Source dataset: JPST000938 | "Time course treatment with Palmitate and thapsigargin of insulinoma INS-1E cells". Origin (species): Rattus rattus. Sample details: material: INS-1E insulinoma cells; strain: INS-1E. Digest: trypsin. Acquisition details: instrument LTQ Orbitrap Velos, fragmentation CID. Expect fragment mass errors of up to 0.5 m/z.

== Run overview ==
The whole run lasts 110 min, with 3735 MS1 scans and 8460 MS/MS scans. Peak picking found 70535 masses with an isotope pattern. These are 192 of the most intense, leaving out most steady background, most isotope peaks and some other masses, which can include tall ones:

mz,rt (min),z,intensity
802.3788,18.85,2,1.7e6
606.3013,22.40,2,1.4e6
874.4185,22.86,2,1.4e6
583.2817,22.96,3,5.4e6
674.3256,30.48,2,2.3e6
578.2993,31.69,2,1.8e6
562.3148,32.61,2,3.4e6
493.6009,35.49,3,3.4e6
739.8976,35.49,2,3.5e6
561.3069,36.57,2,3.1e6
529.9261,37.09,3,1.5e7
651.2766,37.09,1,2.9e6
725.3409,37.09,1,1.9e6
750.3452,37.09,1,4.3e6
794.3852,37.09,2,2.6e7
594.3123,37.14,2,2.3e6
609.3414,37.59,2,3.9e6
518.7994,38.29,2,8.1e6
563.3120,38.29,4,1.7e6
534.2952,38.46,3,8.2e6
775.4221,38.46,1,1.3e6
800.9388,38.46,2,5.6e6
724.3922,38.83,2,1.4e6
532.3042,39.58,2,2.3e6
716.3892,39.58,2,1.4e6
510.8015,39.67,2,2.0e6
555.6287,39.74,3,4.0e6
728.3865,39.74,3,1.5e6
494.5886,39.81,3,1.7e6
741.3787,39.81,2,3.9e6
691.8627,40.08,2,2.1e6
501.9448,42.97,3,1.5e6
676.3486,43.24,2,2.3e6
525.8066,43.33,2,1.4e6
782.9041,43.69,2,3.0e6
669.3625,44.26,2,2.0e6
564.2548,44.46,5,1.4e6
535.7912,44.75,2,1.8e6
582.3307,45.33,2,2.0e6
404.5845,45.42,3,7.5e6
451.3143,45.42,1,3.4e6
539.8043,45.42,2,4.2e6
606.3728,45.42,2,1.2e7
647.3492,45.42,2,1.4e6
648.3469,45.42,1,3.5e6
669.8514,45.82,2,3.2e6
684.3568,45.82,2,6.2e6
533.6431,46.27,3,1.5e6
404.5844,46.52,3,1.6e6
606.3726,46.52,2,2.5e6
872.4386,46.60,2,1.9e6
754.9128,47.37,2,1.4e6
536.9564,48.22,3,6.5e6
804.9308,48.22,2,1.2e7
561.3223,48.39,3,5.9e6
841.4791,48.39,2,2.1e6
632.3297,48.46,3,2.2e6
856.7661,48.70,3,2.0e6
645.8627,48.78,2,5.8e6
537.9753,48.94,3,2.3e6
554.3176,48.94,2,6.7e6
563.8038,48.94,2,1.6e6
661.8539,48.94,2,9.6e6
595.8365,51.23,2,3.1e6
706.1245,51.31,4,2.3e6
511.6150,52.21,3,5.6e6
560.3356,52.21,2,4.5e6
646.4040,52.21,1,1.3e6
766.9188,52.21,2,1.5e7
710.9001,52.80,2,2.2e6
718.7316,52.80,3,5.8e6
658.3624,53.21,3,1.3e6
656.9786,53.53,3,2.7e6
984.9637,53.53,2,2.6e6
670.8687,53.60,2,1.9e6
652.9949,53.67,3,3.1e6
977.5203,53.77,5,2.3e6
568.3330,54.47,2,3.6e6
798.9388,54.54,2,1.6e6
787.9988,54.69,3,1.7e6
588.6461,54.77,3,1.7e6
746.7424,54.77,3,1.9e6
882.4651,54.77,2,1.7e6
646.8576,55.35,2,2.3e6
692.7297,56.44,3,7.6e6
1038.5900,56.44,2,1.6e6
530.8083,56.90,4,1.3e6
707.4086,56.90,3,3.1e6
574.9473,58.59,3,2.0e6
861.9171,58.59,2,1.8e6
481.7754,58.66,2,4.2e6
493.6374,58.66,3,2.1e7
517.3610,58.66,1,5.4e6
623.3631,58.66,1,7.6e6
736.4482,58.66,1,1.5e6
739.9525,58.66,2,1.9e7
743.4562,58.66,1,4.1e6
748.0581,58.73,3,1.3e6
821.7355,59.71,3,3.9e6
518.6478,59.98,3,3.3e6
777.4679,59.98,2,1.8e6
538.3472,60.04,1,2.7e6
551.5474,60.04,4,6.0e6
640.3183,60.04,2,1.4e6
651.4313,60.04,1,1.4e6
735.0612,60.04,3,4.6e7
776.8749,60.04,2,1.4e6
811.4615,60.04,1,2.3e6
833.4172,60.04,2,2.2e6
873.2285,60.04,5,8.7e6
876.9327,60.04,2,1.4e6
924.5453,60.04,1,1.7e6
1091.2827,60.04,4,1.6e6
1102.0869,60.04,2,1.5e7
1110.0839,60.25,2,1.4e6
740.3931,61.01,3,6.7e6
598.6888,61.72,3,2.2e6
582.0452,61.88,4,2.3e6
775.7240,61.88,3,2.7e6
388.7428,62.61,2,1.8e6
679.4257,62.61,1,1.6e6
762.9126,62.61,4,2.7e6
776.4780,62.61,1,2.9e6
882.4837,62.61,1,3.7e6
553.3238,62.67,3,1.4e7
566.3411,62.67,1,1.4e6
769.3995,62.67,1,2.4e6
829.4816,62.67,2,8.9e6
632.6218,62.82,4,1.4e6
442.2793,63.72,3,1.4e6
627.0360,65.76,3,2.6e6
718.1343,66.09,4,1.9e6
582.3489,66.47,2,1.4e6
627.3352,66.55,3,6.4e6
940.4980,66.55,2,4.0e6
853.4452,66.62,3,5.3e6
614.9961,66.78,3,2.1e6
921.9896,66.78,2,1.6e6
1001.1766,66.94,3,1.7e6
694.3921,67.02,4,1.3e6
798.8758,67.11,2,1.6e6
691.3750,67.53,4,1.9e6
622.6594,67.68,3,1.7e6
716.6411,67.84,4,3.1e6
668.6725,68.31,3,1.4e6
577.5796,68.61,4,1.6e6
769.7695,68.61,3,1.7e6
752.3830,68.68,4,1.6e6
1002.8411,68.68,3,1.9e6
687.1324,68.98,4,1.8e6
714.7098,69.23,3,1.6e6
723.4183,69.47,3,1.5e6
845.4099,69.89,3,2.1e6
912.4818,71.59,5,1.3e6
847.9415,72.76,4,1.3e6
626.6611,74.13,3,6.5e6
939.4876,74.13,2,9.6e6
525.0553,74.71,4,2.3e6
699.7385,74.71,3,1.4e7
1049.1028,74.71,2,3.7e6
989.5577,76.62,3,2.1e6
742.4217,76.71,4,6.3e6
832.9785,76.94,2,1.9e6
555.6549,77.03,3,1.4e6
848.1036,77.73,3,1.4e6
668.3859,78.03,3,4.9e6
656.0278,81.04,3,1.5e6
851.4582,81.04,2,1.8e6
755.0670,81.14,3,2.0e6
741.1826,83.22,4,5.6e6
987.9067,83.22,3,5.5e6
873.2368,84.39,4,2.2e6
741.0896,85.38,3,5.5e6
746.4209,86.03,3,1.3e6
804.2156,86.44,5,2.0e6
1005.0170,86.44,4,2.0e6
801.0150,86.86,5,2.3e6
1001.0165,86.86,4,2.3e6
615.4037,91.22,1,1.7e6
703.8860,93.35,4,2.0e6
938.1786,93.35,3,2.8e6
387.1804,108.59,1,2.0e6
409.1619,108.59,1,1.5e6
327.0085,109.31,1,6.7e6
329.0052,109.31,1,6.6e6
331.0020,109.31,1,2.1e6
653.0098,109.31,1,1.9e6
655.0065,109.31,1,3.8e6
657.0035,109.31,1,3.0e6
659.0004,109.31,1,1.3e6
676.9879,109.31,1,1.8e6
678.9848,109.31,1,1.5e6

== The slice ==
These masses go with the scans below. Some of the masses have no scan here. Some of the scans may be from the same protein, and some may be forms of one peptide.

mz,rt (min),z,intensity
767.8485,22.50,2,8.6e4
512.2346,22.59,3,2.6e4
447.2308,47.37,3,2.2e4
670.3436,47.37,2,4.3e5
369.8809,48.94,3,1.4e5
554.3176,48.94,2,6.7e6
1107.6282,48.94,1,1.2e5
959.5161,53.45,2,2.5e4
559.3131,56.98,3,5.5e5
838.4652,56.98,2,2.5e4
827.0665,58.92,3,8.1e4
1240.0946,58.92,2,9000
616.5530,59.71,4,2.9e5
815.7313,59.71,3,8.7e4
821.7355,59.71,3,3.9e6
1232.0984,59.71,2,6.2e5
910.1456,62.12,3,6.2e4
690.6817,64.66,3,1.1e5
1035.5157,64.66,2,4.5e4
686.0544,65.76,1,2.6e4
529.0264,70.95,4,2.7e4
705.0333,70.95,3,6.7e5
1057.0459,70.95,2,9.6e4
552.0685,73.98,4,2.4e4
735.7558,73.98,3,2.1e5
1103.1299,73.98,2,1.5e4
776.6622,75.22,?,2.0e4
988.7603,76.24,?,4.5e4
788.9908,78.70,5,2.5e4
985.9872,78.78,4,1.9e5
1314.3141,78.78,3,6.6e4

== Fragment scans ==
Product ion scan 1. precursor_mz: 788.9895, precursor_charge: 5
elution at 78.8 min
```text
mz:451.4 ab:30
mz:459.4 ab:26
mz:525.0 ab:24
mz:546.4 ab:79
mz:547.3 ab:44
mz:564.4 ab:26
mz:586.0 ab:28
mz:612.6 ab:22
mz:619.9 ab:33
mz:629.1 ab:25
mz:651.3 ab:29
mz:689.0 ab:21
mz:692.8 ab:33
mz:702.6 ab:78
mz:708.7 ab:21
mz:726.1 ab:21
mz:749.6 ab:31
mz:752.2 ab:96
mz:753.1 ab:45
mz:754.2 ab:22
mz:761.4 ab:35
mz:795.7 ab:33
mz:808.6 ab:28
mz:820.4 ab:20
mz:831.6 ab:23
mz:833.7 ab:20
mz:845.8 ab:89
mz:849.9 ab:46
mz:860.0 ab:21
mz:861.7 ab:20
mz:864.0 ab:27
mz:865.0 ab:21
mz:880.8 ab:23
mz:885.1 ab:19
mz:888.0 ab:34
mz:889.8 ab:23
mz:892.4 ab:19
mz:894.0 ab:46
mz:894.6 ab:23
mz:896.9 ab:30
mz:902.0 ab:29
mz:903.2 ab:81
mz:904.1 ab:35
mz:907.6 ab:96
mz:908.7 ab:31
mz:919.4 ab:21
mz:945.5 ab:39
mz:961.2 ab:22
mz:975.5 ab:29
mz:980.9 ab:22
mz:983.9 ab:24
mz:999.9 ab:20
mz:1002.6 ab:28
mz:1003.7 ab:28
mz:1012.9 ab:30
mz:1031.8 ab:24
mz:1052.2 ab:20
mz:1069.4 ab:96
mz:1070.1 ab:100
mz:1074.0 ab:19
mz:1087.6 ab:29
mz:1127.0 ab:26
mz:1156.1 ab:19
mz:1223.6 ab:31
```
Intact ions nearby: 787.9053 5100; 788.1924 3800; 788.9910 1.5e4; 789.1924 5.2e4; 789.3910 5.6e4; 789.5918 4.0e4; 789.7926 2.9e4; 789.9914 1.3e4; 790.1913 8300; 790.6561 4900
Ions assigned:
* 459.4 = y(4)+
* 546.4 = y(5)+
* 945.5 = y(9)+
* 1002.6 = y(10)+
* 885.1 = y(16)++
* 1069.4 = y(20)++
* 761.4 = b(4)+
* 702.6 = b(10)++
* 752.2 = b(11)++
* 795.7 = b(12)++
* 903.2 = b(14)++
* 1087.6 = b(18)++
Proposed peptides:
1) (itraq8)-TLELSHLSAFVSSQPTGLDFQC(cam)SEGGDNLSVGQR (fairly high, 90%)
From: ATP-binding cassette sub-family C member 3 (Abcc3, O88563, Rattus norvegicus)

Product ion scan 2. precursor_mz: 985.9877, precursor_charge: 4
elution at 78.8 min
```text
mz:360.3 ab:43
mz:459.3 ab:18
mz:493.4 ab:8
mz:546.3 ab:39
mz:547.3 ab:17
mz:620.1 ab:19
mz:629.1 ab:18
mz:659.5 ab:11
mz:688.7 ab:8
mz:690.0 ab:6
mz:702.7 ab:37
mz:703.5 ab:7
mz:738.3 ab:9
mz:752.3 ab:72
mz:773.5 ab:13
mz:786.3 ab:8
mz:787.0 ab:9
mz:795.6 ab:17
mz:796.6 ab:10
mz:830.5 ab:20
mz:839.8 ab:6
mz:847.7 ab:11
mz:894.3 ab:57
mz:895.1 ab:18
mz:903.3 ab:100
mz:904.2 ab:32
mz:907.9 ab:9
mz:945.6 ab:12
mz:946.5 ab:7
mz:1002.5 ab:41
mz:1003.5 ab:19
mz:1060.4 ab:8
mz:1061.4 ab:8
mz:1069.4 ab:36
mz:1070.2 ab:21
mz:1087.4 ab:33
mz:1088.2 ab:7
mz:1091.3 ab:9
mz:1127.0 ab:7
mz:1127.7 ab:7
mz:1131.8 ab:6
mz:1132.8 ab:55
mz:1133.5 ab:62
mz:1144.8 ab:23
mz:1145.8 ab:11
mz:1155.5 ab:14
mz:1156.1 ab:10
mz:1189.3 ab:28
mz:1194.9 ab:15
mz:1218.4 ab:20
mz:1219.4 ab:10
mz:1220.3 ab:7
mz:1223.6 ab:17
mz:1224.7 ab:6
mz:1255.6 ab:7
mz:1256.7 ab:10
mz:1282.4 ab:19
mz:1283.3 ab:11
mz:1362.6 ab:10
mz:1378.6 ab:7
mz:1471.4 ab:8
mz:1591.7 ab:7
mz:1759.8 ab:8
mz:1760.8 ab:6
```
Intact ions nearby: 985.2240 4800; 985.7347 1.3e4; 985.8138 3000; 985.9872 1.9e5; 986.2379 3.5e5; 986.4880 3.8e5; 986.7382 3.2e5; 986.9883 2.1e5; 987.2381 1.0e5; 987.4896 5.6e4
The same neutral mass as scan 1, at another charge and at about the same time. The peaks in common include scan 1's b(12)++, b(14)++, b(18)++, y(4)+, y(5)+, y(9)+, y(10)+ and y(20)++.
Ions assigned:
* 360.3 = y(3)+
* 459.3 = y(4)+
* 546.3 = y(5)+
* 659.5 = y(6)+
* 773.5 = y(7)+
* 945.6 = y(9)+
* 1002.5 = y(10)+
* 690.0 = y(13)++
* 1069.4 = y(20)++
* 1133.5 = y(21)++
* 493.4 = b(6)++
* 1256.7 = b(9)+
* 629.1 = b(9)++
* 702.7 = b(10)++
* 752.3 = b(11)++
* 795.6 = b(12)++
* 903.3 = b(14)++
* 1087.4 = b(18)++
* 1144.8 = b(19)++
* 1218.4 = b(20)++
* 1282.4 = b(21)++
* 1362.6 = b(22)++
* 830.5 = b(5)-H2O+
* 547.3 = y(5)+ isotope
* 946.5 = y(9)+ isotope
* 1003.5 = y(10)+ isotope
Proposed peptides:
1) (itraq8)-TLELSHLSAFVSSQPTGLDFQC(cam)SEGGDNLSVGQR (high, 99%)
From: ATP-binding cassette sub-family C member 3 (Abcc3, O88563, Rattus norvegicus)

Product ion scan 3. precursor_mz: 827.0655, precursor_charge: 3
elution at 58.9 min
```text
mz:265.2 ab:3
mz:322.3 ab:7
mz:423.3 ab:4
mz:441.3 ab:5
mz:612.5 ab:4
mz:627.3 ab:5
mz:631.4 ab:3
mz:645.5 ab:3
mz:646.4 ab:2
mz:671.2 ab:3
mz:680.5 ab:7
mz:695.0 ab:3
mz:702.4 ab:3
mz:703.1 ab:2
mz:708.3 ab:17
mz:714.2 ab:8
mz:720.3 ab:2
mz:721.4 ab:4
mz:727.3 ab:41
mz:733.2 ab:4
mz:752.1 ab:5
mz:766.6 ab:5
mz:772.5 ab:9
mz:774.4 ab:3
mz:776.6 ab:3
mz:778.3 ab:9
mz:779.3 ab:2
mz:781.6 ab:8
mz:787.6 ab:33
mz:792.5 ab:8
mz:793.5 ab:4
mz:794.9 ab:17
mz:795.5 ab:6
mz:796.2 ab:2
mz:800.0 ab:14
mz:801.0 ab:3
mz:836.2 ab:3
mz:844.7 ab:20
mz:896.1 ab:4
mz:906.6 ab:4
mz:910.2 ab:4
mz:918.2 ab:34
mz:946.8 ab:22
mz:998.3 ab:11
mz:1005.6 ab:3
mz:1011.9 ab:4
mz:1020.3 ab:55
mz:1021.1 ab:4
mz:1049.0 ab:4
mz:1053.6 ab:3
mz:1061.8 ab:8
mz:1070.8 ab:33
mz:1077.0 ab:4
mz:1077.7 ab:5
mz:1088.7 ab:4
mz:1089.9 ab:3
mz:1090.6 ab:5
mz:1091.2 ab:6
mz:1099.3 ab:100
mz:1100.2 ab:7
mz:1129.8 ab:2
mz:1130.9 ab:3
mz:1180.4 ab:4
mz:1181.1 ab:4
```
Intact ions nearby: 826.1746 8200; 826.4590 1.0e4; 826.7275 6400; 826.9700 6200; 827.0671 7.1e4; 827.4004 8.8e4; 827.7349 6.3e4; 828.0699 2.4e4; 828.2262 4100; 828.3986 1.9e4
Ions assigned:
* 441.3 = y(4)+
* 645.5 = y(6)+
* 792.5 = y(7)+
* 906.6 = y(8)+
* 787.6 = b(8)++
* 844.7 = b(9)++
* 918.2 = b(10)++
* 946.8 = b(11)++
* 1020.3 = b(12)++
* 1070.8 = b(13)++
* 1099.3 = b(14)++
* 265.2 = y(2)-H2O+
* 322.3 = y(3)-H2O+
* 423.3 = y(4)-H2O+
* 627.3 = y(6)-H2O+
* 774.4 = y(7)-H2O+
* 1061.8 = b(13)-H2O++
* 793.5 = y(7)+ isotope
Proposed peptides:
1) (itraq8)-TK(itraq8)EEM(diox)ENANFGFTGYT (fairly high, 85%)
2) another sequence or form (very low, 15%)
From: NADH dehydrogenase [ubiquinone] 1 alpha subcomplex subunit 13 (rCG_38845, A6KAA4, Rattus norvegicus)

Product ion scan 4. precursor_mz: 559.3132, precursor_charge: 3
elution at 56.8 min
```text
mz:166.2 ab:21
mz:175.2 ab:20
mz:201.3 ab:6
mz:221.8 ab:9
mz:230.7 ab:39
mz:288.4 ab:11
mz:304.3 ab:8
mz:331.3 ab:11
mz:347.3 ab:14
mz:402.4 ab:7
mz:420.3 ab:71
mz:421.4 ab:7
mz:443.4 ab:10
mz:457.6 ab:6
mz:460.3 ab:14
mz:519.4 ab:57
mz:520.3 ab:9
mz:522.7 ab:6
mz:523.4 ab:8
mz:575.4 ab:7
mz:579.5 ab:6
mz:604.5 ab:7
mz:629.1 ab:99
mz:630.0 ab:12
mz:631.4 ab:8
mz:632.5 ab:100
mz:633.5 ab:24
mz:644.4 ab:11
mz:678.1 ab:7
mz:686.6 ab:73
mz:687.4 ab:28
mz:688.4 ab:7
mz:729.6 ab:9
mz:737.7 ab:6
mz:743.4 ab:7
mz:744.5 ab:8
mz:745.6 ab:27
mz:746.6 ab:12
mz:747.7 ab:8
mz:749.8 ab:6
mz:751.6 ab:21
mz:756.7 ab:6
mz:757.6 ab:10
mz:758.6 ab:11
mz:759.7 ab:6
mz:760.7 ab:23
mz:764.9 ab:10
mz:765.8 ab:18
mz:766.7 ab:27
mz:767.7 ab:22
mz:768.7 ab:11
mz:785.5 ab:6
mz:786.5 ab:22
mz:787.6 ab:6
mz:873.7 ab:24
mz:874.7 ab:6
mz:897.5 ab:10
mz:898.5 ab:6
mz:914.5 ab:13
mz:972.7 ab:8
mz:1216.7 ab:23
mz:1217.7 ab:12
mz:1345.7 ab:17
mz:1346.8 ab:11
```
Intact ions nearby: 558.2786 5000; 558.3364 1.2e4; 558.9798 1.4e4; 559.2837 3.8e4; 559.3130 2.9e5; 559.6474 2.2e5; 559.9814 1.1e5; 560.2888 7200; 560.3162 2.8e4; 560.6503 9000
Ions assigned:
* 175.2 = y(1)+
* 331.3 = y(2)+
* 166.2 = y(2)++
* 460.3 = y(3)+
* 230.7 = y(3)++
* 575.4 = y(4)+
* 288.4 = y(4)++
* 402.4 = y(6)++
* 522.7 = y(8)++
* 579.5 = y(9)++
* 629.1 = y(10)++
* 420.3 = b(1)+
* 519.4 = b(2)+
* 632.5 = b(3)+
* 745.6 = b(4)+
* 873.7 = b(5)+
* 972.7 = b(6)+
* 1216.7 = b(8)+
* 1345.7 = b(9)+
* 751.6 = b(10)++
* 785.5 = y(6)-H2O+
* 914.5 = y(7)-NH3+
* 604.5 = a(3)+
* 421.4 = b(1)+ isotope
* 520.3 = b(2)+ isotope
* 633.5 = b(3)+ isotope
* 746.6 = b(4)+ isotope
* 874.7 = b(5)+ isotope
* 1217.7 = b(8)+ isotope
* 1346.8 = b(9)+ isotope
Proposed peptides:
1) (itraq8)-DVLLQVEDERR (high, 99%)
From: Myosin-9 (Myh9, Q62812, Rattus norvegicus)

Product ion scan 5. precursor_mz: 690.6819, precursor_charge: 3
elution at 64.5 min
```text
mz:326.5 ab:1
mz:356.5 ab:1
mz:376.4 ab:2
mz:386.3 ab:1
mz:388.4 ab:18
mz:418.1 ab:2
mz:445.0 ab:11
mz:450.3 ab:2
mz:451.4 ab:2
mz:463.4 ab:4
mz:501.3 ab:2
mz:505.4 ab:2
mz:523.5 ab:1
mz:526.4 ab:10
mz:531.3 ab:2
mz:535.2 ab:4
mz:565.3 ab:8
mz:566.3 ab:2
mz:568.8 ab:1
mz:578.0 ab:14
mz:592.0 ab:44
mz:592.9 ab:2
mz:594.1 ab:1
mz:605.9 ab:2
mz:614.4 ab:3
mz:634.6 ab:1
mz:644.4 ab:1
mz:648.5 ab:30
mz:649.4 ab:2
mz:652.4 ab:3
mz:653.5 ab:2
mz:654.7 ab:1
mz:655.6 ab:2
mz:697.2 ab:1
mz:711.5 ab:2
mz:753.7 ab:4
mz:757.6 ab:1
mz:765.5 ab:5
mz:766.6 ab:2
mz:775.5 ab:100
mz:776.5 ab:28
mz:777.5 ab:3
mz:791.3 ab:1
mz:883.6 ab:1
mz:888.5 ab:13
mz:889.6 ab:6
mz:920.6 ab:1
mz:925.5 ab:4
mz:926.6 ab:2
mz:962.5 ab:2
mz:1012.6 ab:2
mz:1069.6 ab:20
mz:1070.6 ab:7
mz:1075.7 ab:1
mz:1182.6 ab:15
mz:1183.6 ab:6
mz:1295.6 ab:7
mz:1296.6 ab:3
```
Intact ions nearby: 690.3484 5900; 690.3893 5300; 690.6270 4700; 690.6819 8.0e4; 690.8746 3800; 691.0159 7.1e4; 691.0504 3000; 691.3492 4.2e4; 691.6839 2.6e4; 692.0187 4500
Ions assigned:
* 450.3 = y(3)+
* 565.3 = y(4)+
* 775.5 = y(6)+
* 388.4 = y(6)++
* 888.5 = y(7)+
* 445.0 = y(7)++
* 376.4 = b(1)+
* 505.4 = b(2)+
* 652.4 = b(3)+
* 765.5 = b(4)+
* 925.5 = b(5)+
* 463.4 = b(5)++
* 1069.6 = b(7)+
* 535.2 = b(7)++
* 1182.6 = b(8)+
* 592.0 = b(8)++
* 1295.6 = b(9)+
* 648.5 = b(9)++
* 753.7 = b(11)++
* 526.4 = b(7)-H2O++
* 566.3 = y(4)+ isotope
* 653.5 = b(3)+ isotope
* 766.6 = b(4)+ isotope
* 776.5 = y(6)+ isotope
* 889.6 = y(7)+ isotope
* 926.6 = b(5)+ isotope
* 1070.6 = b(7)+ isotope
* 1183.6 = b(8)+ isotope
* 1296.6 = b(9)+ isotope
Proposed peptides:
1) (itraq8)-AEM(ox)IC(cam)SGILPIDQM(ox)R (high, 99%)
From: Large subunit GTPase 1 homolog (Lsg1, Q5BJT6, Rattus norvegicus)

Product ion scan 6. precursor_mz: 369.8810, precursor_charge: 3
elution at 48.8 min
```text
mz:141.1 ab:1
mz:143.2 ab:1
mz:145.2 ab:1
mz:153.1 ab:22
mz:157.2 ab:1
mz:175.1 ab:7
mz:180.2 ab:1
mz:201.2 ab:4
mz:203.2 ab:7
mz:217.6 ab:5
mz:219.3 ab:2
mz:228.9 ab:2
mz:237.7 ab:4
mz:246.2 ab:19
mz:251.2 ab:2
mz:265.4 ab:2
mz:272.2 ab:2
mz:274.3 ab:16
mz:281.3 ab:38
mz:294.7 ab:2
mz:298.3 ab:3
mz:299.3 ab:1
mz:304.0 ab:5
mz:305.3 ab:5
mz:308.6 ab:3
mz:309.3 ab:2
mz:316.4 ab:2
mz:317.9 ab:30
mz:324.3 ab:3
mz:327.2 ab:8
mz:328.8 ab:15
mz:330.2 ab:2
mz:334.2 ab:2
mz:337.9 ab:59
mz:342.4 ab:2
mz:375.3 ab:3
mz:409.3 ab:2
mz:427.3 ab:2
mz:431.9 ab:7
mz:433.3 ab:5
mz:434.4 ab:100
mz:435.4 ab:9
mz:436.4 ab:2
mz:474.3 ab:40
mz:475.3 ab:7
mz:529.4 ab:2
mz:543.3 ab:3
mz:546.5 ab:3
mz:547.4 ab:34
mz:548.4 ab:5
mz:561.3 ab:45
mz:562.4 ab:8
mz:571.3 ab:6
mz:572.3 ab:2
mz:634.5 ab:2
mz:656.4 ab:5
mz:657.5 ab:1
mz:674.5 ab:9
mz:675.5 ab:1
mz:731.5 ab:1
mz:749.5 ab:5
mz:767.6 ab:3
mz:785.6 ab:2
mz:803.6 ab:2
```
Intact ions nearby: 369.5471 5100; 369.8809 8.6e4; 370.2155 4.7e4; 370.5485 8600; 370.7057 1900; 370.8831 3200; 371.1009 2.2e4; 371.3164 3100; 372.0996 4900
Ions assigned:
* 175.1 = y(1)+
* 246.2 = y(2)+
* 474.3 = y(4)+
* 237.7 = y(4)++
* 561.3 = y(5)+
* 281.3 = y(5)++
* 674.5 = y(6)+
* 337.9 = y(6)++
* 434.4 = b(1)+
* 547.4 = b(2)+
* 274.3 = b(2)++
* 634.5 = b(3)+
* 317.9 = b(3)++
* 749.5 = b(4)+
* 375.3 = b(4)++
* 431.9 = b(5)++
* 656.4 = y(6)-H2O+
* 328.8 = y(6)-H2O++
* 529.4 = b(2)-H2O+
* 435.4 = b(1)+ isotope
* 475.3 = y(4)+ isotope
* 548.4 = b(2)+ isotope
* 562.4 = y(5)+ isotope
* 657.5 = y(6)-H2O+ isotope
* 675.5 = y(6)+ isotope
Proposed peptides:
1) (itraq8)-ELSDLAR (high, 99%)
From: Ubiquitin-conjugating enzyme E2 D3 (Ube2d3, P61078, Rattus norvegicus)

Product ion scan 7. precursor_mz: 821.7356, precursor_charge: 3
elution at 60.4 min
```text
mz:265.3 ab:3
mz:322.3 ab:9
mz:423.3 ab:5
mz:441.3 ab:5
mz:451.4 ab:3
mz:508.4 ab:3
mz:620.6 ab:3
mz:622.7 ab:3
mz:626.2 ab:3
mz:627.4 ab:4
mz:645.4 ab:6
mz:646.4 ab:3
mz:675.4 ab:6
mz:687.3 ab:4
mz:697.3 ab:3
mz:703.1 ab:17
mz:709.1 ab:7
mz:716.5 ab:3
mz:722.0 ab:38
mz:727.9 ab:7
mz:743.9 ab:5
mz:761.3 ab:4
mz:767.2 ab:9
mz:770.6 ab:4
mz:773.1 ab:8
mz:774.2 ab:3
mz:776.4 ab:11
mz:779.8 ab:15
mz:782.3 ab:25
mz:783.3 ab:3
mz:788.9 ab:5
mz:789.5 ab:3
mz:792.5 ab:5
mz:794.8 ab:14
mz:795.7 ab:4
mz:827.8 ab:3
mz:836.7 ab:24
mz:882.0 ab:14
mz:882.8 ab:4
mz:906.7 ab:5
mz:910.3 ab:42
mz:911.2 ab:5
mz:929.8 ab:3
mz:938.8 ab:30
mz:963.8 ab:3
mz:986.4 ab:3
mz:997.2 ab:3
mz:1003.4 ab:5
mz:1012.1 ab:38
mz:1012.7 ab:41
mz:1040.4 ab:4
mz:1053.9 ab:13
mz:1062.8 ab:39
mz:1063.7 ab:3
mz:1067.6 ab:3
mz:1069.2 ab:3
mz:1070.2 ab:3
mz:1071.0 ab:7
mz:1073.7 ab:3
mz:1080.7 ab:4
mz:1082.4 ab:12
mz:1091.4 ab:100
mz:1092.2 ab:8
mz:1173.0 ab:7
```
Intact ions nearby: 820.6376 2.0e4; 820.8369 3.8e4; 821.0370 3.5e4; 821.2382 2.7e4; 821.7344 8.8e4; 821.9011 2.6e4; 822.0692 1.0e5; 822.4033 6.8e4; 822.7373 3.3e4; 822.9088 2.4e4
Relative to scan 3, this peptide measures about 15.99 Da lighter. Shared peaks include that scan's y(4)+, y(6)+ and y(7)+. Moved by the same mass, divided by the ion's charge: scan 3's b(8)++ to 779.8, b(9)++ to 836.7, b(10)++ to 910.3, b(11)++ to 938.8, b(12)++ to 1012.1.
Ions assigned:
* 441.3 = y(4)+
* 645.4 = y(6)+
* 792.5 = y(7)+
* 779.8 = b(8)++
* 836.7 = b(9)++
* 910.3 = b(10)++
* 938.8 = b(11)++
* 1012.1 = b(12)++
* 1062.8 = b(13)++
* 322.3 = y(3)-H2O+
* 423.3 = y(4)-H2O+
* 627.4 = y(6)-H2O+
* 1053.9 = b(13)-H2O++ or b(13)-NH3++
* 1091.4 = y(10)+ or b(14)++
* 646.4 = y(6)+ isotope
Proposed peptides:
1) (itraq8)-TK(itraq8)EEM(ox)ENANFGFTGYT (high, 99%)
From: NADH dehydrogenase [ubiquinone] 1 alpha subcomplex subunit 13 (rCG_38845, A6KAA4, Rattus norvegicus)

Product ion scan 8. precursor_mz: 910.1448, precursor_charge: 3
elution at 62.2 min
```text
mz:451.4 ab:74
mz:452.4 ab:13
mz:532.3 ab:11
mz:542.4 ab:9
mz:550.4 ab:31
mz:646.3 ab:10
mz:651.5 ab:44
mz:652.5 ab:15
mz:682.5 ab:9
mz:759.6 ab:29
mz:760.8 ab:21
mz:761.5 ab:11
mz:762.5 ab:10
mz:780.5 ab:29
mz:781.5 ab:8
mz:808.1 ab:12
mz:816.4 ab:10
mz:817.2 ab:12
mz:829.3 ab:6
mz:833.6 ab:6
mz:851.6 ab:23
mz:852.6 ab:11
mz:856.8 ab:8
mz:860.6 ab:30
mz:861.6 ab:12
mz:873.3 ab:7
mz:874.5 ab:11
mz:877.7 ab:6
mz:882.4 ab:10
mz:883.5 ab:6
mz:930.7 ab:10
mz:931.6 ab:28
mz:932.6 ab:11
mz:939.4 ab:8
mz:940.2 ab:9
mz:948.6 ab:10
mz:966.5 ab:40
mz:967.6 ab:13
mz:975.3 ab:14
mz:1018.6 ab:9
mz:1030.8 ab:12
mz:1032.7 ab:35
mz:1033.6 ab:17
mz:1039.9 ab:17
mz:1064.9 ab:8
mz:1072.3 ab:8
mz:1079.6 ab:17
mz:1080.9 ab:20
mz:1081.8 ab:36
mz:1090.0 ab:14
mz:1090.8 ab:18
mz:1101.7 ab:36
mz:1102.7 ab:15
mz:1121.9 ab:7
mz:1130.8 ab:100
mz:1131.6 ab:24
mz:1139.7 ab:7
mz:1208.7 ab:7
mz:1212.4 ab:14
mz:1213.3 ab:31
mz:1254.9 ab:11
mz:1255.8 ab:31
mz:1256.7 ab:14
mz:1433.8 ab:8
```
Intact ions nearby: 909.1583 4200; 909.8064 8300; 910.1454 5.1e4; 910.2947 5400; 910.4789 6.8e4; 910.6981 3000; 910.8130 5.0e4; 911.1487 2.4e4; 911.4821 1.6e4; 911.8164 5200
Ions assigned:
* 451.4 = y(1)+
* 550.4 = y(2)+
* 651.5 = y(3)+
* 780.5 = y(4)+
* 851.6 = y(5)+
* 966.5 = y(6)+
* 1079.6 = y(7)+
* 1208.7 = y(8)+
* 646.3 = b(4)+
* 759.6 = b(5)+
* 860.6 = b(6)+
* 931.6 = b(7)+
* 1032.7 = b(8)+
* 1433.8 = b(11)+
* 939.4 = b(15)++
* 975.3 = b(16)++
* 1039.9 = b(17)++
* 1139.7 = b(19)++
* 833.6 = y(5)-H2O+
* 948.6 = y(6)-H2O+
* 930.7 = b(15)-H2O++
* 1130.8 = b(19)-H2O++
* 452.4 = y(1)+ isotope
* 652.5 = y(3)+ isotope
* 781.5 = y(4)+ isotope
* 852.6 = y(5)+ isotope
* 861.6 = b(6)+ isotope
* 932.6 = b(7)+ isotope
* 967.6 = y(6)+ isotope
* 1033.6 = b(8)+ isotope
Proposed peptides:
1) (itraq8)-GGINLTATC(cam)P(ox)QSELDAETVK(itraq8) (medium, 70%)
2) another sequence or form (very low, 30%)
From: Developmentally-regulated GTP-binding protein 1 (Drg1, Q5I0F0, Rattus norvegicus), if the peptide is right

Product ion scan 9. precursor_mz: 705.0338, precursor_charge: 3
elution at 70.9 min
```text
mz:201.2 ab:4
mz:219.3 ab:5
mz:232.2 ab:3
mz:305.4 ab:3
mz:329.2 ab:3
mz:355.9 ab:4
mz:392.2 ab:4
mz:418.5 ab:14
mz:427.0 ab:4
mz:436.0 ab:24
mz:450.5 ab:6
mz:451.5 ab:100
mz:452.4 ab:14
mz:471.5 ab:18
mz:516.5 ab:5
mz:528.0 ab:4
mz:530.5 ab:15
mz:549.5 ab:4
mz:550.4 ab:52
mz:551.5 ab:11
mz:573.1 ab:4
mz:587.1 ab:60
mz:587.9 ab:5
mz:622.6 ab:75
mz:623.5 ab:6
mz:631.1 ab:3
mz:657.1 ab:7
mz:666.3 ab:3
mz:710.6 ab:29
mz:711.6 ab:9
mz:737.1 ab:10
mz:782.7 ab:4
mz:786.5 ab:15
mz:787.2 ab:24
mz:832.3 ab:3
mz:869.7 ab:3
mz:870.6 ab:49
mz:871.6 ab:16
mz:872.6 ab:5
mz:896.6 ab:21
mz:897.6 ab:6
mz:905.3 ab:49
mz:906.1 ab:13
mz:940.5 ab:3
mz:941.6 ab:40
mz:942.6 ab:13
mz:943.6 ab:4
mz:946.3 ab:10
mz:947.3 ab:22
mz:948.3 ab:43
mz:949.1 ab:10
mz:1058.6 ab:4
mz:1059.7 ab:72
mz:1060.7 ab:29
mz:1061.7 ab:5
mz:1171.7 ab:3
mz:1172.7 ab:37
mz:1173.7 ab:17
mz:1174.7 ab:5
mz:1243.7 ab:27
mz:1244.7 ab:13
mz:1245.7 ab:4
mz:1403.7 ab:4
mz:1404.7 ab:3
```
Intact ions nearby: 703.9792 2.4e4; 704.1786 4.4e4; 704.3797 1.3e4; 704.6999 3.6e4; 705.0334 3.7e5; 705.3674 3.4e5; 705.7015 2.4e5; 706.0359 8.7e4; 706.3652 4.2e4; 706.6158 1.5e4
Ions assigned:
* 451.5 = y(1)+
* 550.4 = y(2)+
* 710.6 = y(3)+
* 355.9 = y(3)++
* 870.6 = y(4)+
* 436.0 = y(4)++
* 941.6 = y(5)+
* 471.5 = y(5)++
* 528.0 = y(6)++
* 418.5 = b(1)+
* 896.6 = b(5)+
* 1059.7 = b(6)+
* 530.5 = b(6)++
* 1172.7 = b(7)+
* 587.1 = b(7)++
* 1243.7 = b(8)+
* 622.6 = b(8)++
* 1403.7 = b(9)+
* 782.7 = b(10)++
* 452.4 = y(1)+ isotope
* 551.5 = y(2)+ isotope
* 711.6 = y(3)+ isotope
* 871.6 = y(4)+ isotope
* 897.6 = b(5)+ isotope
* 942.6 = y(5)+ isotope
* 1060.7 = b(6)+ isotope
* 1173.7 = b(7)+ isotope
* 1244.7 = b(8)+ isotope
* 1404.7 = b(9)+ isotope
Proposed peptides:
1) (itraq8)-ITFDDYIAC(cam)C(cam)VK(itraq8) (high, 99%)
From: Sorcin (Sri, A0ABK0LNI2, Rattus norvegicus)

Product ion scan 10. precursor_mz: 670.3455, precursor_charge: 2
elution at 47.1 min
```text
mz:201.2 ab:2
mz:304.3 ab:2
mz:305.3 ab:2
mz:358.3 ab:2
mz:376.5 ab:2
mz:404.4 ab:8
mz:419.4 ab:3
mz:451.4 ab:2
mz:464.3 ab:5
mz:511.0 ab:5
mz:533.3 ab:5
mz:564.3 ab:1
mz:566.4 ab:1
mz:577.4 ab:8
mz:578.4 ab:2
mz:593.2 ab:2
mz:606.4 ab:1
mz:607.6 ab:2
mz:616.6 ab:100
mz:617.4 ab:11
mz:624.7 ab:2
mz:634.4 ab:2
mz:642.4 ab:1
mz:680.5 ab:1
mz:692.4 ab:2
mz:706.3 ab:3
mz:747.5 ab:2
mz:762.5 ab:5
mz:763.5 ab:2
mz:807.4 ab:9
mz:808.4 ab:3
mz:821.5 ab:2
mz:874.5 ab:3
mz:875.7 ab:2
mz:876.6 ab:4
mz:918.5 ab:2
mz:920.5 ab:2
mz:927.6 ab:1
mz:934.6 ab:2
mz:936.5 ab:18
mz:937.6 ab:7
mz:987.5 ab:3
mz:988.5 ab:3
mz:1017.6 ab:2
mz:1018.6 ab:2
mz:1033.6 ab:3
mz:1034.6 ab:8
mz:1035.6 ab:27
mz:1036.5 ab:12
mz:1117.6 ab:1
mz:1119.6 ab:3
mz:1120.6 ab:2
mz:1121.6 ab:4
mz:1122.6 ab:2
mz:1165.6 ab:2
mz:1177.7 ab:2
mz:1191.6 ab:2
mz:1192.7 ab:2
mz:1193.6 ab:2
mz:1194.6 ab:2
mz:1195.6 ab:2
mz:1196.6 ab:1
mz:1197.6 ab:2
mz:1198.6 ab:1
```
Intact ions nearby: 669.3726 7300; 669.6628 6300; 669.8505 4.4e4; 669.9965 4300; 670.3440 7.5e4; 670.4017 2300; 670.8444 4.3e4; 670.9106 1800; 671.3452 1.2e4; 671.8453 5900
Ions assigned:
* 464.3 = y(3)+
* 593.2 = y(4)+
* 706.3 = y(5)+
* 807.4 = y(6)+
* 936.5 = y(7)+
* 404.4 = b(1)+
* 533.3 = b(2)+
* 634.4 = b(3)+
* 747.5 = b(4)+
* 876.6 = b(5)+
* 1165.6 = b(7)+
* 918.5 = y(7)-H2O+
* 616.6 = b(3)-H2O+
* 617.4 = b(3)-H2O+ isotope
* 808.4 = y(6)+ isotope
* 937.6 = y(7)+ isotope
Proposed peptides:
1) (itraq8)-VETLEC(cam)ER (high, 99%)
From: Nuclear mitotic apparatus protein 1 (Numa1, F1LW91, Rattus norvegicus)

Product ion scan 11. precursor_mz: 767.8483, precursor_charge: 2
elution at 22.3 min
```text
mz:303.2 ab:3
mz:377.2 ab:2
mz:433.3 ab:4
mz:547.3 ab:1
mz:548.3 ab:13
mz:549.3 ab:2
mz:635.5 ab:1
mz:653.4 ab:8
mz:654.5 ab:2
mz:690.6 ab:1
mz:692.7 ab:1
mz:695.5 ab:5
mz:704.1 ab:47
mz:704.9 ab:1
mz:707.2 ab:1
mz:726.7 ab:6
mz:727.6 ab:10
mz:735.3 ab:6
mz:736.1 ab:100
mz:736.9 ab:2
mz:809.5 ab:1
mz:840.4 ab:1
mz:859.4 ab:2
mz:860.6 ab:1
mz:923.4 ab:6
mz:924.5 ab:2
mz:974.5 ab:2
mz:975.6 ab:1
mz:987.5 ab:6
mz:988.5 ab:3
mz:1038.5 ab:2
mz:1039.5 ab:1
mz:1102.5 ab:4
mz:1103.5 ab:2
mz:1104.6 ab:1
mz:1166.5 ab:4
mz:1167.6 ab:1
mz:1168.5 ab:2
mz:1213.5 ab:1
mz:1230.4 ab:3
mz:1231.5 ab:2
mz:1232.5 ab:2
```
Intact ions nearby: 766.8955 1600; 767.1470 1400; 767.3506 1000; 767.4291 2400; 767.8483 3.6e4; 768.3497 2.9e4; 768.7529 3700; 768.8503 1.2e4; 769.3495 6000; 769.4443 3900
Ions assigned:
* 303.2 = y(2)+
* 987.5 = y(7)+
* 1102.5 = y(8)+
* 433.3 = b(1)+
* 548.3 = b(2)+
* 695.5 = b(3)+
* 809.5 = b(4)+
* 1103.5 = b(6)+
* 1232.5 = b(7)+
* 549.3 = b(2)+ isotope
* 988.5 = y(7)+ isotope
* 1104.6 = b(6)+ isotope
Proposed peptides:
1) (itraq8)-QDFNM(ox)M(ox)EQR (fairly high, 90%)
From: Gamma-adducin (Add3, Q62847, Rattus norvegicus)

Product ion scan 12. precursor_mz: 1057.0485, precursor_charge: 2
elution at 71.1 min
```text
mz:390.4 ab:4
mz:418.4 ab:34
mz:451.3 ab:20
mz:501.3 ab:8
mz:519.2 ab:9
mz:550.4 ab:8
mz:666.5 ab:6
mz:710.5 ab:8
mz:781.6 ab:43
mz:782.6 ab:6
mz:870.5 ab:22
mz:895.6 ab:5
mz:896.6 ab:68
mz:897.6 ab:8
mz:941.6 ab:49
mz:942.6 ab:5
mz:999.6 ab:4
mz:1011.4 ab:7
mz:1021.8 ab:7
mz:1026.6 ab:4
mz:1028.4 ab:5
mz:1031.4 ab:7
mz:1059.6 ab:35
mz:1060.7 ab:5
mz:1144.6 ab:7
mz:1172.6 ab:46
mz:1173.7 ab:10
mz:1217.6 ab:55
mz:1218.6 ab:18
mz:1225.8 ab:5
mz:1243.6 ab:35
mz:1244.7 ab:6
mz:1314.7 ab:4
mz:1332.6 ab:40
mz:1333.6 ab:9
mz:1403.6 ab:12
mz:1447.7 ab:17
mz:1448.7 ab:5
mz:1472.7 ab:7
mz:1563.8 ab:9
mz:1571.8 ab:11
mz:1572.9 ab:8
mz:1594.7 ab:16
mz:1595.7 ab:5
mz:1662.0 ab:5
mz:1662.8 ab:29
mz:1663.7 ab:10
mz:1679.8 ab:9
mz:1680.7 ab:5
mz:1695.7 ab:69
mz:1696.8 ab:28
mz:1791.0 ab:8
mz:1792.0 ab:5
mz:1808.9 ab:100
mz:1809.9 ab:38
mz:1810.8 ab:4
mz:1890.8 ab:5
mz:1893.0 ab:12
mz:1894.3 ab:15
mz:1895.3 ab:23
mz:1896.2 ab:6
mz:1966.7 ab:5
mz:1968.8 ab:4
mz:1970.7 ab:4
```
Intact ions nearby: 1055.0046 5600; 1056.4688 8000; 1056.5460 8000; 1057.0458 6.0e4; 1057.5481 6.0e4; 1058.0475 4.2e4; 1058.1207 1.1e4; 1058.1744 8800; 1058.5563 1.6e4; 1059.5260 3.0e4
Same neutral mass as scan 9, in a different charge state and at about the same time. The peaks in common include that scan's b(7)+, b(8)+, b(9)+, y(1)+, y(2)+, y(3)+, y(4)+ and y(5)+.
Ions assigned:
* 451.3 = y(1)+
* 550.4 = y(2)+
* 710.5 = y(3)+
* 870.5 = y(4)+
* 941.6 = y(5)+
* 1217.6 = y(7)+
* 1332.6 = y(8)+
* 1447.7 = y(9)+
* 1594.7 = y(10)+
* 1695.7 = y(11)+
* 418.4 = b(1)+
* 519.2 = b(2)+
* 666.5 = b(3)+
* 781.6 = b(4)+
* 896.6 = b(5)+
* 1059.6 = b(6)+
* 1172.6 = b(7)+
* 1243.6 = b(8)+
* 1403.6 = b(9)+
* 1563.8 = b(10)+
* 1662.8 = b(11)+
* 1314.7 = y(8)-H2O+
* 501.3 = b(2)-H2O+
* 1225.8 = b(8)-H2O+
* 390.4 = a(1)+
* 1144.6 = a(7)+
* 782.6 = b(4)+ isotope
* 897.6 = b(5)+ isotope
* 942.6 = y(5)+ isotope
* 1060.7 = b(6)+ isotope
* 1173.7 = b(7)+ isotope
* 1218.6 = y(7)+ isotope
* 1244.7 = b(8)+ isotope
* 1333.6 = y(8)+ isotope
* 1448.7 = y(9)+ isotope
* 1595.7 = y(10)+ isotope
* 1663.7 = b(11)+ isotope
* 1696.8 = y(11)+ isotope
Proposed peptides:
1) (itraq8)-ITFDDYIAC(cam)C(cam)VK(itraq8) (high, 99%)
From: Sorcin (Sri, A0ABK0LNI2, Rattus norvegicus)

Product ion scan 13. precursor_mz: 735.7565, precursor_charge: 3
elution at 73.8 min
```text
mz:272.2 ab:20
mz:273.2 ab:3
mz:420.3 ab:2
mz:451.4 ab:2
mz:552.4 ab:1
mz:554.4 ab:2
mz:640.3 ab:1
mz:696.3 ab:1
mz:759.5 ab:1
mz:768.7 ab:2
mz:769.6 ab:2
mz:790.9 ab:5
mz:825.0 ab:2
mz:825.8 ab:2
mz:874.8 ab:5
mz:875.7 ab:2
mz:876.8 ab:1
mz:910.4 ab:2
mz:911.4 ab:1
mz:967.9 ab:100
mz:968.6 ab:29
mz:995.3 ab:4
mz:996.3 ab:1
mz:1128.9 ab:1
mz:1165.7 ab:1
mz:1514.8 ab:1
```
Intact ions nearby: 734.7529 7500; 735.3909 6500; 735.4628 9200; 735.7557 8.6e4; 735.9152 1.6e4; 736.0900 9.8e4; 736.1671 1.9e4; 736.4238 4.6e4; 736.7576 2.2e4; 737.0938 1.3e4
Ions assigned:
* 272.2 = y(2)+
* 420.3 = b(1)+
* 1165.7 = b(7)+
* 768.7 = b(10)++
* 874.8 = b(12)++
* 910.4 = b(13)++
* 967.9 = b(14)++
Proposed peptides:
1) (itraq8)-DILIQYDRTLLVADPR (high, 99%)
From: Small ribosomal subunit protein uS9 (Rps16, P62250, Rattus norvegicus)

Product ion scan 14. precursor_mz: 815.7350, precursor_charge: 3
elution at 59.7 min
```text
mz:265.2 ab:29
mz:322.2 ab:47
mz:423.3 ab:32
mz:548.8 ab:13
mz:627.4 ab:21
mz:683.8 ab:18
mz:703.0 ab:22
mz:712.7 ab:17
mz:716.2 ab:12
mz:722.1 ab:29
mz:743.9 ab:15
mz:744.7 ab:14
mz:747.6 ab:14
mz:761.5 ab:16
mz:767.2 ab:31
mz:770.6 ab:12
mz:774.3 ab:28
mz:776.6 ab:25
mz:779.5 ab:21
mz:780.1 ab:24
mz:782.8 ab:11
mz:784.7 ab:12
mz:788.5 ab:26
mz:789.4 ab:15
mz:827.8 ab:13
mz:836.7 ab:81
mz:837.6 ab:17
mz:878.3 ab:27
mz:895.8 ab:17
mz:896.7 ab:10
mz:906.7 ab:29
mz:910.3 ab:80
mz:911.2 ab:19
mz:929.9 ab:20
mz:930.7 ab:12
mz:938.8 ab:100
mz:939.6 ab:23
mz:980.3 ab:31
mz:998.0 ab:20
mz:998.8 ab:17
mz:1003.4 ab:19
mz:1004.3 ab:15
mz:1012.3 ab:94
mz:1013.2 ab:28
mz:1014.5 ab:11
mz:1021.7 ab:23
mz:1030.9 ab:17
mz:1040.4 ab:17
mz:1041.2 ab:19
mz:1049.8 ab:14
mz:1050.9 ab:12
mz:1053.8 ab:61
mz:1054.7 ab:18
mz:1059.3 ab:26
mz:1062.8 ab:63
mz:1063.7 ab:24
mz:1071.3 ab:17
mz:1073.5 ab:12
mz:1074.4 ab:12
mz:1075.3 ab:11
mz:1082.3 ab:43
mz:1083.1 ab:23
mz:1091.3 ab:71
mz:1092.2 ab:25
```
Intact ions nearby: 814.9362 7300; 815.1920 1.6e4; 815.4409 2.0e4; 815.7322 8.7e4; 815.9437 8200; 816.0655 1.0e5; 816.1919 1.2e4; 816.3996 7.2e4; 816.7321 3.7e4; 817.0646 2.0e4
Ions assigned:
* 423.3 = y(4)+
* 627.4 = y(6)+
* 774.3 = y(7)+
* 1073.5 = y(10)+
* 548.8 = b(4)++
* 743.9 = b(7)++
* 779.5 = b(8)++
* 836.7 = b(9)++
* 910.3 = b(10)++
* 938.8 = b(11)++
* 1012.3 = b(12)++
* 1053.8 = b(13)++
* 1082.3 = b(14)++
* 265.2 = y(2)-H2O+
Proposed peptides:
1) (itraq8)-TK(itraq8)EEM(ox)ENANFGFT(-h2o)GYT (low, 45%)
2) (itraq8)-TK(itraq8)EEM(ox)ENANFGFTGYT(-h2o) (low, 40%)
From: NADH dehydrogenase [ubiquinone] 1 alpha subcomplex subunit 13 (rCG_38845, A6KAA4, Rattus norvegicus)

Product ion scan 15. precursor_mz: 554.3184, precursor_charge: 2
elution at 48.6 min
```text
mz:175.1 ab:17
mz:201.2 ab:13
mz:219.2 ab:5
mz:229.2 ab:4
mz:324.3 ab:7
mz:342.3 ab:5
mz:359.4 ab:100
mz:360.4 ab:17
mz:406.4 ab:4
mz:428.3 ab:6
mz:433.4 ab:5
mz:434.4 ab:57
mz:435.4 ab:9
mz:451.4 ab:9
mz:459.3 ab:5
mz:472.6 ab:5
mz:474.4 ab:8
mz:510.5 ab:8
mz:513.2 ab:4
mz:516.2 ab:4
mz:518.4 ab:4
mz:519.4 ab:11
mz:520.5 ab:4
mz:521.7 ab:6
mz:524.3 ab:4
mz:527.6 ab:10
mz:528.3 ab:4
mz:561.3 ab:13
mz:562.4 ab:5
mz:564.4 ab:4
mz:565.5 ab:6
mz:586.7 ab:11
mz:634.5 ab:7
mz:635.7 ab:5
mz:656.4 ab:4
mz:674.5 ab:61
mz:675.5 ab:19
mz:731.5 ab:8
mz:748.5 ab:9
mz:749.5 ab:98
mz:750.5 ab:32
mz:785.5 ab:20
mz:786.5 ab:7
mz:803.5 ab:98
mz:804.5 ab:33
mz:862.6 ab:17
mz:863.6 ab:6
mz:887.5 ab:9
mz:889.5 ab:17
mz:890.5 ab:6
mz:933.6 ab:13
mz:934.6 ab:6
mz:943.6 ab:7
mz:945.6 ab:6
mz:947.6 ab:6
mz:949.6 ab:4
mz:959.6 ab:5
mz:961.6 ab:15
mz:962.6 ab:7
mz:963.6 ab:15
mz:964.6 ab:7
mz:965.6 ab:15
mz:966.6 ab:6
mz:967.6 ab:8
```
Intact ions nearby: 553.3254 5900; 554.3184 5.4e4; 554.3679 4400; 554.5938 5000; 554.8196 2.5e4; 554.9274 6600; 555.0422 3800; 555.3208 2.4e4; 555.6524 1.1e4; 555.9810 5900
The same neutral mass as scan 6, at another charge and at about the same time. Shared peaks include scan 6's b(1)+, b(3)+, b(4)+, y(1)+, y(4)+, y(5)+ and y(6)+.
Ions assigned:
* 175.1 = y(1)+
* 359.4 = y(3)+
* 474.4 = y(4)+
* 561.3 = y(5)+
* 674.5 = y(6)+
* 434.4 = b(1)+
* 634.5 = b(3)+
* 749.5 = b(4)+
* 862.6 = b(5)+
* 933.6 = b(6)+
* 229.2 = y(2)-NH3+
* 342.3 = y(3)-NH3+
* 656.4 = y(6)-H2O+
* 731.5 = b(4)-H2O+
* 406.4 = a(1)+
* 519.4 = a(2)+
* 360.4 = y(3)+ isotope
* 435.4 = b(1)+ isotope
* 562.4 = y(5)+ isotope
* 675.5 = y(6)+ isotope
* 750.5 = b(4)+ isotope
* 863.6 = b(5)+ isotope
* 934.6 = b(6)+ isotope
Proposed peptides:
1) (itraq8)-ELSDLAR (high, 99%)
From: Ubiquitin-conjugating enzyme E2 D3 (Ube2d3, P61078, Rattus norvegicus)

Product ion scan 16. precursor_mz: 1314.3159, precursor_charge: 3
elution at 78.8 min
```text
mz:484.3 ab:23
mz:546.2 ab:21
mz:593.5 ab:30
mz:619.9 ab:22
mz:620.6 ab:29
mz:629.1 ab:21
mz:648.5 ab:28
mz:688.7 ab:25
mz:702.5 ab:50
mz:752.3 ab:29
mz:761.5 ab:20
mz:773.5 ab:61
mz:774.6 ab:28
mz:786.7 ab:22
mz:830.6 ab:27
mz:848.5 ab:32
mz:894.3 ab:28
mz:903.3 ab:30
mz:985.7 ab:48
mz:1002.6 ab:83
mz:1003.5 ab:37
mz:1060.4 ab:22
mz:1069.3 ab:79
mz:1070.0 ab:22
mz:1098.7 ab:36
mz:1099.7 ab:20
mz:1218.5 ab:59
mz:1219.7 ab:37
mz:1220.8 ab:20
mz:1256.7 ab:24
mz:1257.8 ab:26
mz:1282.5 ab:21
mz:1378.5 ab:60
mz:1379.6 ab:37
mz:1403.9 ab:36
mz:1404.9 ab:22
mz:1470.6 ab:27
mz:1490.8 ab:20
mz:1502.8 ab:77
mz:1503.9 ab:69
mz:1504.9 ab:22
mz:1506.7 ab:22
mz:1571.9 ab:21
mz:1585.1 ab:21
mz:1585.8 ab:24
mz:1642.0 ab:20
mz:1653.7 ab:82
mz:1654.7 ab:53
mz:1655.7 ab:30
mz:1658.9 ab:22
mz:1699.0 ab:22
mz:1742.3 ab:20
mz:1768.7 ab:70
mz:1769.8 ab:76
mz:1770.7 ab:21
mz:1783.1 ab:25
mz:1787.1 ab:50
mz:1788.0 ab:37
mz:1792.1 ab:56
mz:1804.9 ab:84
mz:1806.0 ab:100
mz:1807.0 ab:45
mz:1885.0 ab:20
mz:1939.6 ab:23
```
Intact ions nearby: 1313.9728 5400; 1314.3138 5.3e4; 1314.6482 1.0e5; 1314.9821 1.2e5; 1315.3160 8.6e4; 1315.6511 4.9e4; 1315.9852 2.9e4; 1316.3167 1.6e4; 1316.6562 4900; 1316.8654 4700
The same neutral mass as scan 2, in a different charge state and at about the same time. The peaks in common include that scan's b(10)++, b(11)++, b(14)++, b(21)++, y(5)+, y(7)+, y(10)+ and y(20)++.
Ions assigned:
* 546.2 = y(5)+
* 773.5 = y(7)+
* 1002.6 = y(10)+
* 1218.5 = y(12)+
* 1378.5 = y(13)+
* 1506.7 = y(14)+
* 1653.7 = y(15)+
* 1768.7 = y(16)+
* 1069.3 = y(20)++
* 648.5 = b(3)+
* 761.5 = b(4)+
* 848.5 = b(5)+
* 985.7 = b(6)+
* 593.5 = b(8)++
* 1256.7 = b(9)+
* 629.1 = b(9)++
* 1403.9 = b(10)+
* 702.5 = b(10)++
* 1502.8 = b(11)+
* 752.3 = b(11)++
* 1804.9 = b(14)+
* 903.3 = b(14)++
* 1282.5 = b(21)++
* 1470.6 = b(24)++
* 1585.1 = b(27)++
* 1642.0 = b(28)++
* 1742.3 = b(30)++
* 1571.9 = b(12)-H2O+
* 1658.9 = b(13)-H2O+
* 1885.0 = b(15)-NH3+
* 1098.7 = b(7)+ or y(31)+++
* 774.6 = y(7)+ isotope
* 1003.5 = y(10)+ isotope
* 1219.7 = y(12)+ isotope
* 1379.6 = y(13)+ isotope
* 1404.9 = b(10)+ isotope
* 1503.9 = b(11)+ isotope
* 1654.7 = y(15)+ isotope
* 1769.8 = y(16)+ isotope
* 1806.0 = b(14)+ isotope
Proposed peptides:
1) (itraq8)-TLELSHLSAFVSSQPTGLDFQC(cam)SEGGDNLSVGQR (high, 99%)
From: ATP-binding cassette sub-family C member 3 (Abcc3, O88563, Rattus norvegicus)

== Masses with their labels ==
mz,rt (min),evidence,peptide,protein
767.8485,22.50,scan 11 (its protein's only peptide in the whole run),(itraq8)-QDFNM(ox)M(ox)EQR,Add3 (rests on one peptide)
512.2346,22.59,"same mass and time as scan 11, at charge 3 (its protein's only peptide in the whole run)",(itraq8)-QDFNM(ox)M(ox)EQR,Add3 (rests on one peptide)
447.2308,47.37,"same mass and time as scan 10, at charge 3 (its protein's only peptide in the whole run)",(itraq8)-VETLEC(cam)ER,Numa1 (rests on one peptide)
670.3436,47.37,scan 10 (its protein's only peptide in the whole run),(itraq8)-VETLEC(cam)ER,Numa1 (rests on one peptide)
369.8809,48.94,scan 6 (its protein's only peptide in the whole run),(itraq8)-ELSDLAR,Ube2d3 (rests on one peptide)
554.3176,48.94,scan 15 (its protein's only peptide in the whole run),(itraq8)-ELSDLAR,Ube2d3 (rests on one peptide)
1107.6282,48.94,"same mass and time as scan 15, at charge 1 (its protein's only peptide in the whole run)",(itraq8)-ELSDLAR,Ube2d3 (rests on one peptide)
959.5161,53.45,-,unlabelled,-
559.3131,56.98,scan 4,(itraq8)-DVLLQVEDERR,Myh9
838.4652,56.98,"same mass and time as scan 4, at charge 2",(itraq8)-DVLLQVEDERR,Myh9
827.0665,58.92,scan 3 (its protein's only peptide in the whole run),(itraq8)-TK(itraq8)EEM(diox)ENANFGFTGYT,NADH dehydrogenase [ubiquinone] 1 alpha subcomplex subunit 13 (A6KAA4) (rests on one peptide)
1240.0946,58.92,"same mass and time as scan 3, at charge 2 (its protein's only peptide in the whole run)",(itraq8)-TK(itraq8)EEM(diox)ENANFGFTGYT,NADH dehydrogenase [ubiquinone] 1 alpha subcomplex subunit 13 (A6KAA4) (rests on one peptide)
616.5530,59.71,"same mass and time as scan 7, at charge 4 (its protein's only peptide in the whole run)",(itraq8)-TK(itraq8)EEM(ox)ENANFGFTGYT,NADH dehydrogenase [ubiquinone] 1 alpha subcomplex subunit 13 (A6KAA4) (rests on one peptide)
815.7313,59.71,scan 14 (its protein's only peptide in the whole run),(itraq8)-TK(itraq8)EEM(ox)ENANFGFT(-h2o)GYT (site uncertain),NADH dehydrogenase [ubiquinone] 1 alpha subcomplex subunit 13 (A6KAA4) (rests on one peptide)
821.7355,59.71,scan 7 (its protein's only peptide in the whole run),(itraq8)-TK(itraq8)EEM(ox)ENANFGFTGYT,NADH dehydrogenase [ubiquinone] 1 alpha subcomplex subunit 13 (A6KAA4) (rests on one peptide)
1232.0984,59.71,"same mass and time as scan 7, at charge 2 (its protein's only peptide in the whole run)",(itraq8)-TK(itraq8)EEM(ox)ENANFGFTGYT,NADH dehydrogenase [ubiquinone] 1 alpha subcomplex subunit 13 (A6KAA4) (rests on one peptide)
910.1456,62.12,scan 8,(itraq8)-GGINLTATC(cam)P(ox)QSELDAETVK(itraq8) (uncertain),"Drg1, if the peptide is right"
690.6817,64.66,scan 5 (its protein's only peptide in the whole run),(itraq8)-AEM(ox)IC(cam)SGILPIDQM(ox)R,Lsg1 (rests on one peptide)
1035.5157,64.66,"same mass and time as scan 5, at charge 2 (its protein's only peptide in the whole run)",(itraq8)-AEM(ox)IC(cam)SGILPIDQM(ox)R,Lsg1 (rests on one peptide)
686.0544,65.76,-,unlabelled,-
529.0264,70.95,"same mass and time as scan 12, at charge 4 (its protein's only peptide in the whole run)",(itraq8)-ITFDDYIAC(cam)C(cam)VK(itraq8),Sri (rests on one peptide)
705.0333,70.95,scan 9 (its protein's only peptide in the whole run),(itraq8)-ITFDDYIAC(cam)C(cam)VK(itraq8),Sri (rests on one peptide)
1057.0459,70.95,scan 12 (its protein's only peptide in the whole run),(itraq8)-ITFDDYIAC(cam)C(cam)VK(itraq8),Sri (rests on one peptide)
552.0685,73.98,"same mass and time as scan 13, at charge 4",(itraq8)-DILIQYDRTLLVADPR,Rps16
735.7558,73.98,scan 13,(itraq8)-DILIQYDRTLLVADPR,Rps16
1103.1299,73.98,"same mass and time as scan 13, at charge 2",(itraq8)-DILIQYDRTLLVADPR,Rps16
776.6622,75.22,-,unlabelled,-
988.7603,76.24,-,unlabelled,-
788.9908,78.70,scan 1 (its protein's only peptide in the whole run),(itraq8)-TLELSHLSAFVSSQPTGLDFQC(cam)SEGGDNLSVGQR,Abcc3 (rests on one peptide)
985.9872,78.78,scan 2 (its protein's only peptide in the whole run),(itraq8)-TLELSHLSAFVSSQPTGLDFQC(cam)SEGGDNLSVGQR,Abcc3 (rests on one peptide)
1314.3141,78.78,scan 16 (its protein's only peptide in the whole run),(itraq8)-TLELSHLSAFVSSQPTGLDFQC(cam)SEGGDNLSVGQR,Abcc3 (rests on one peptide)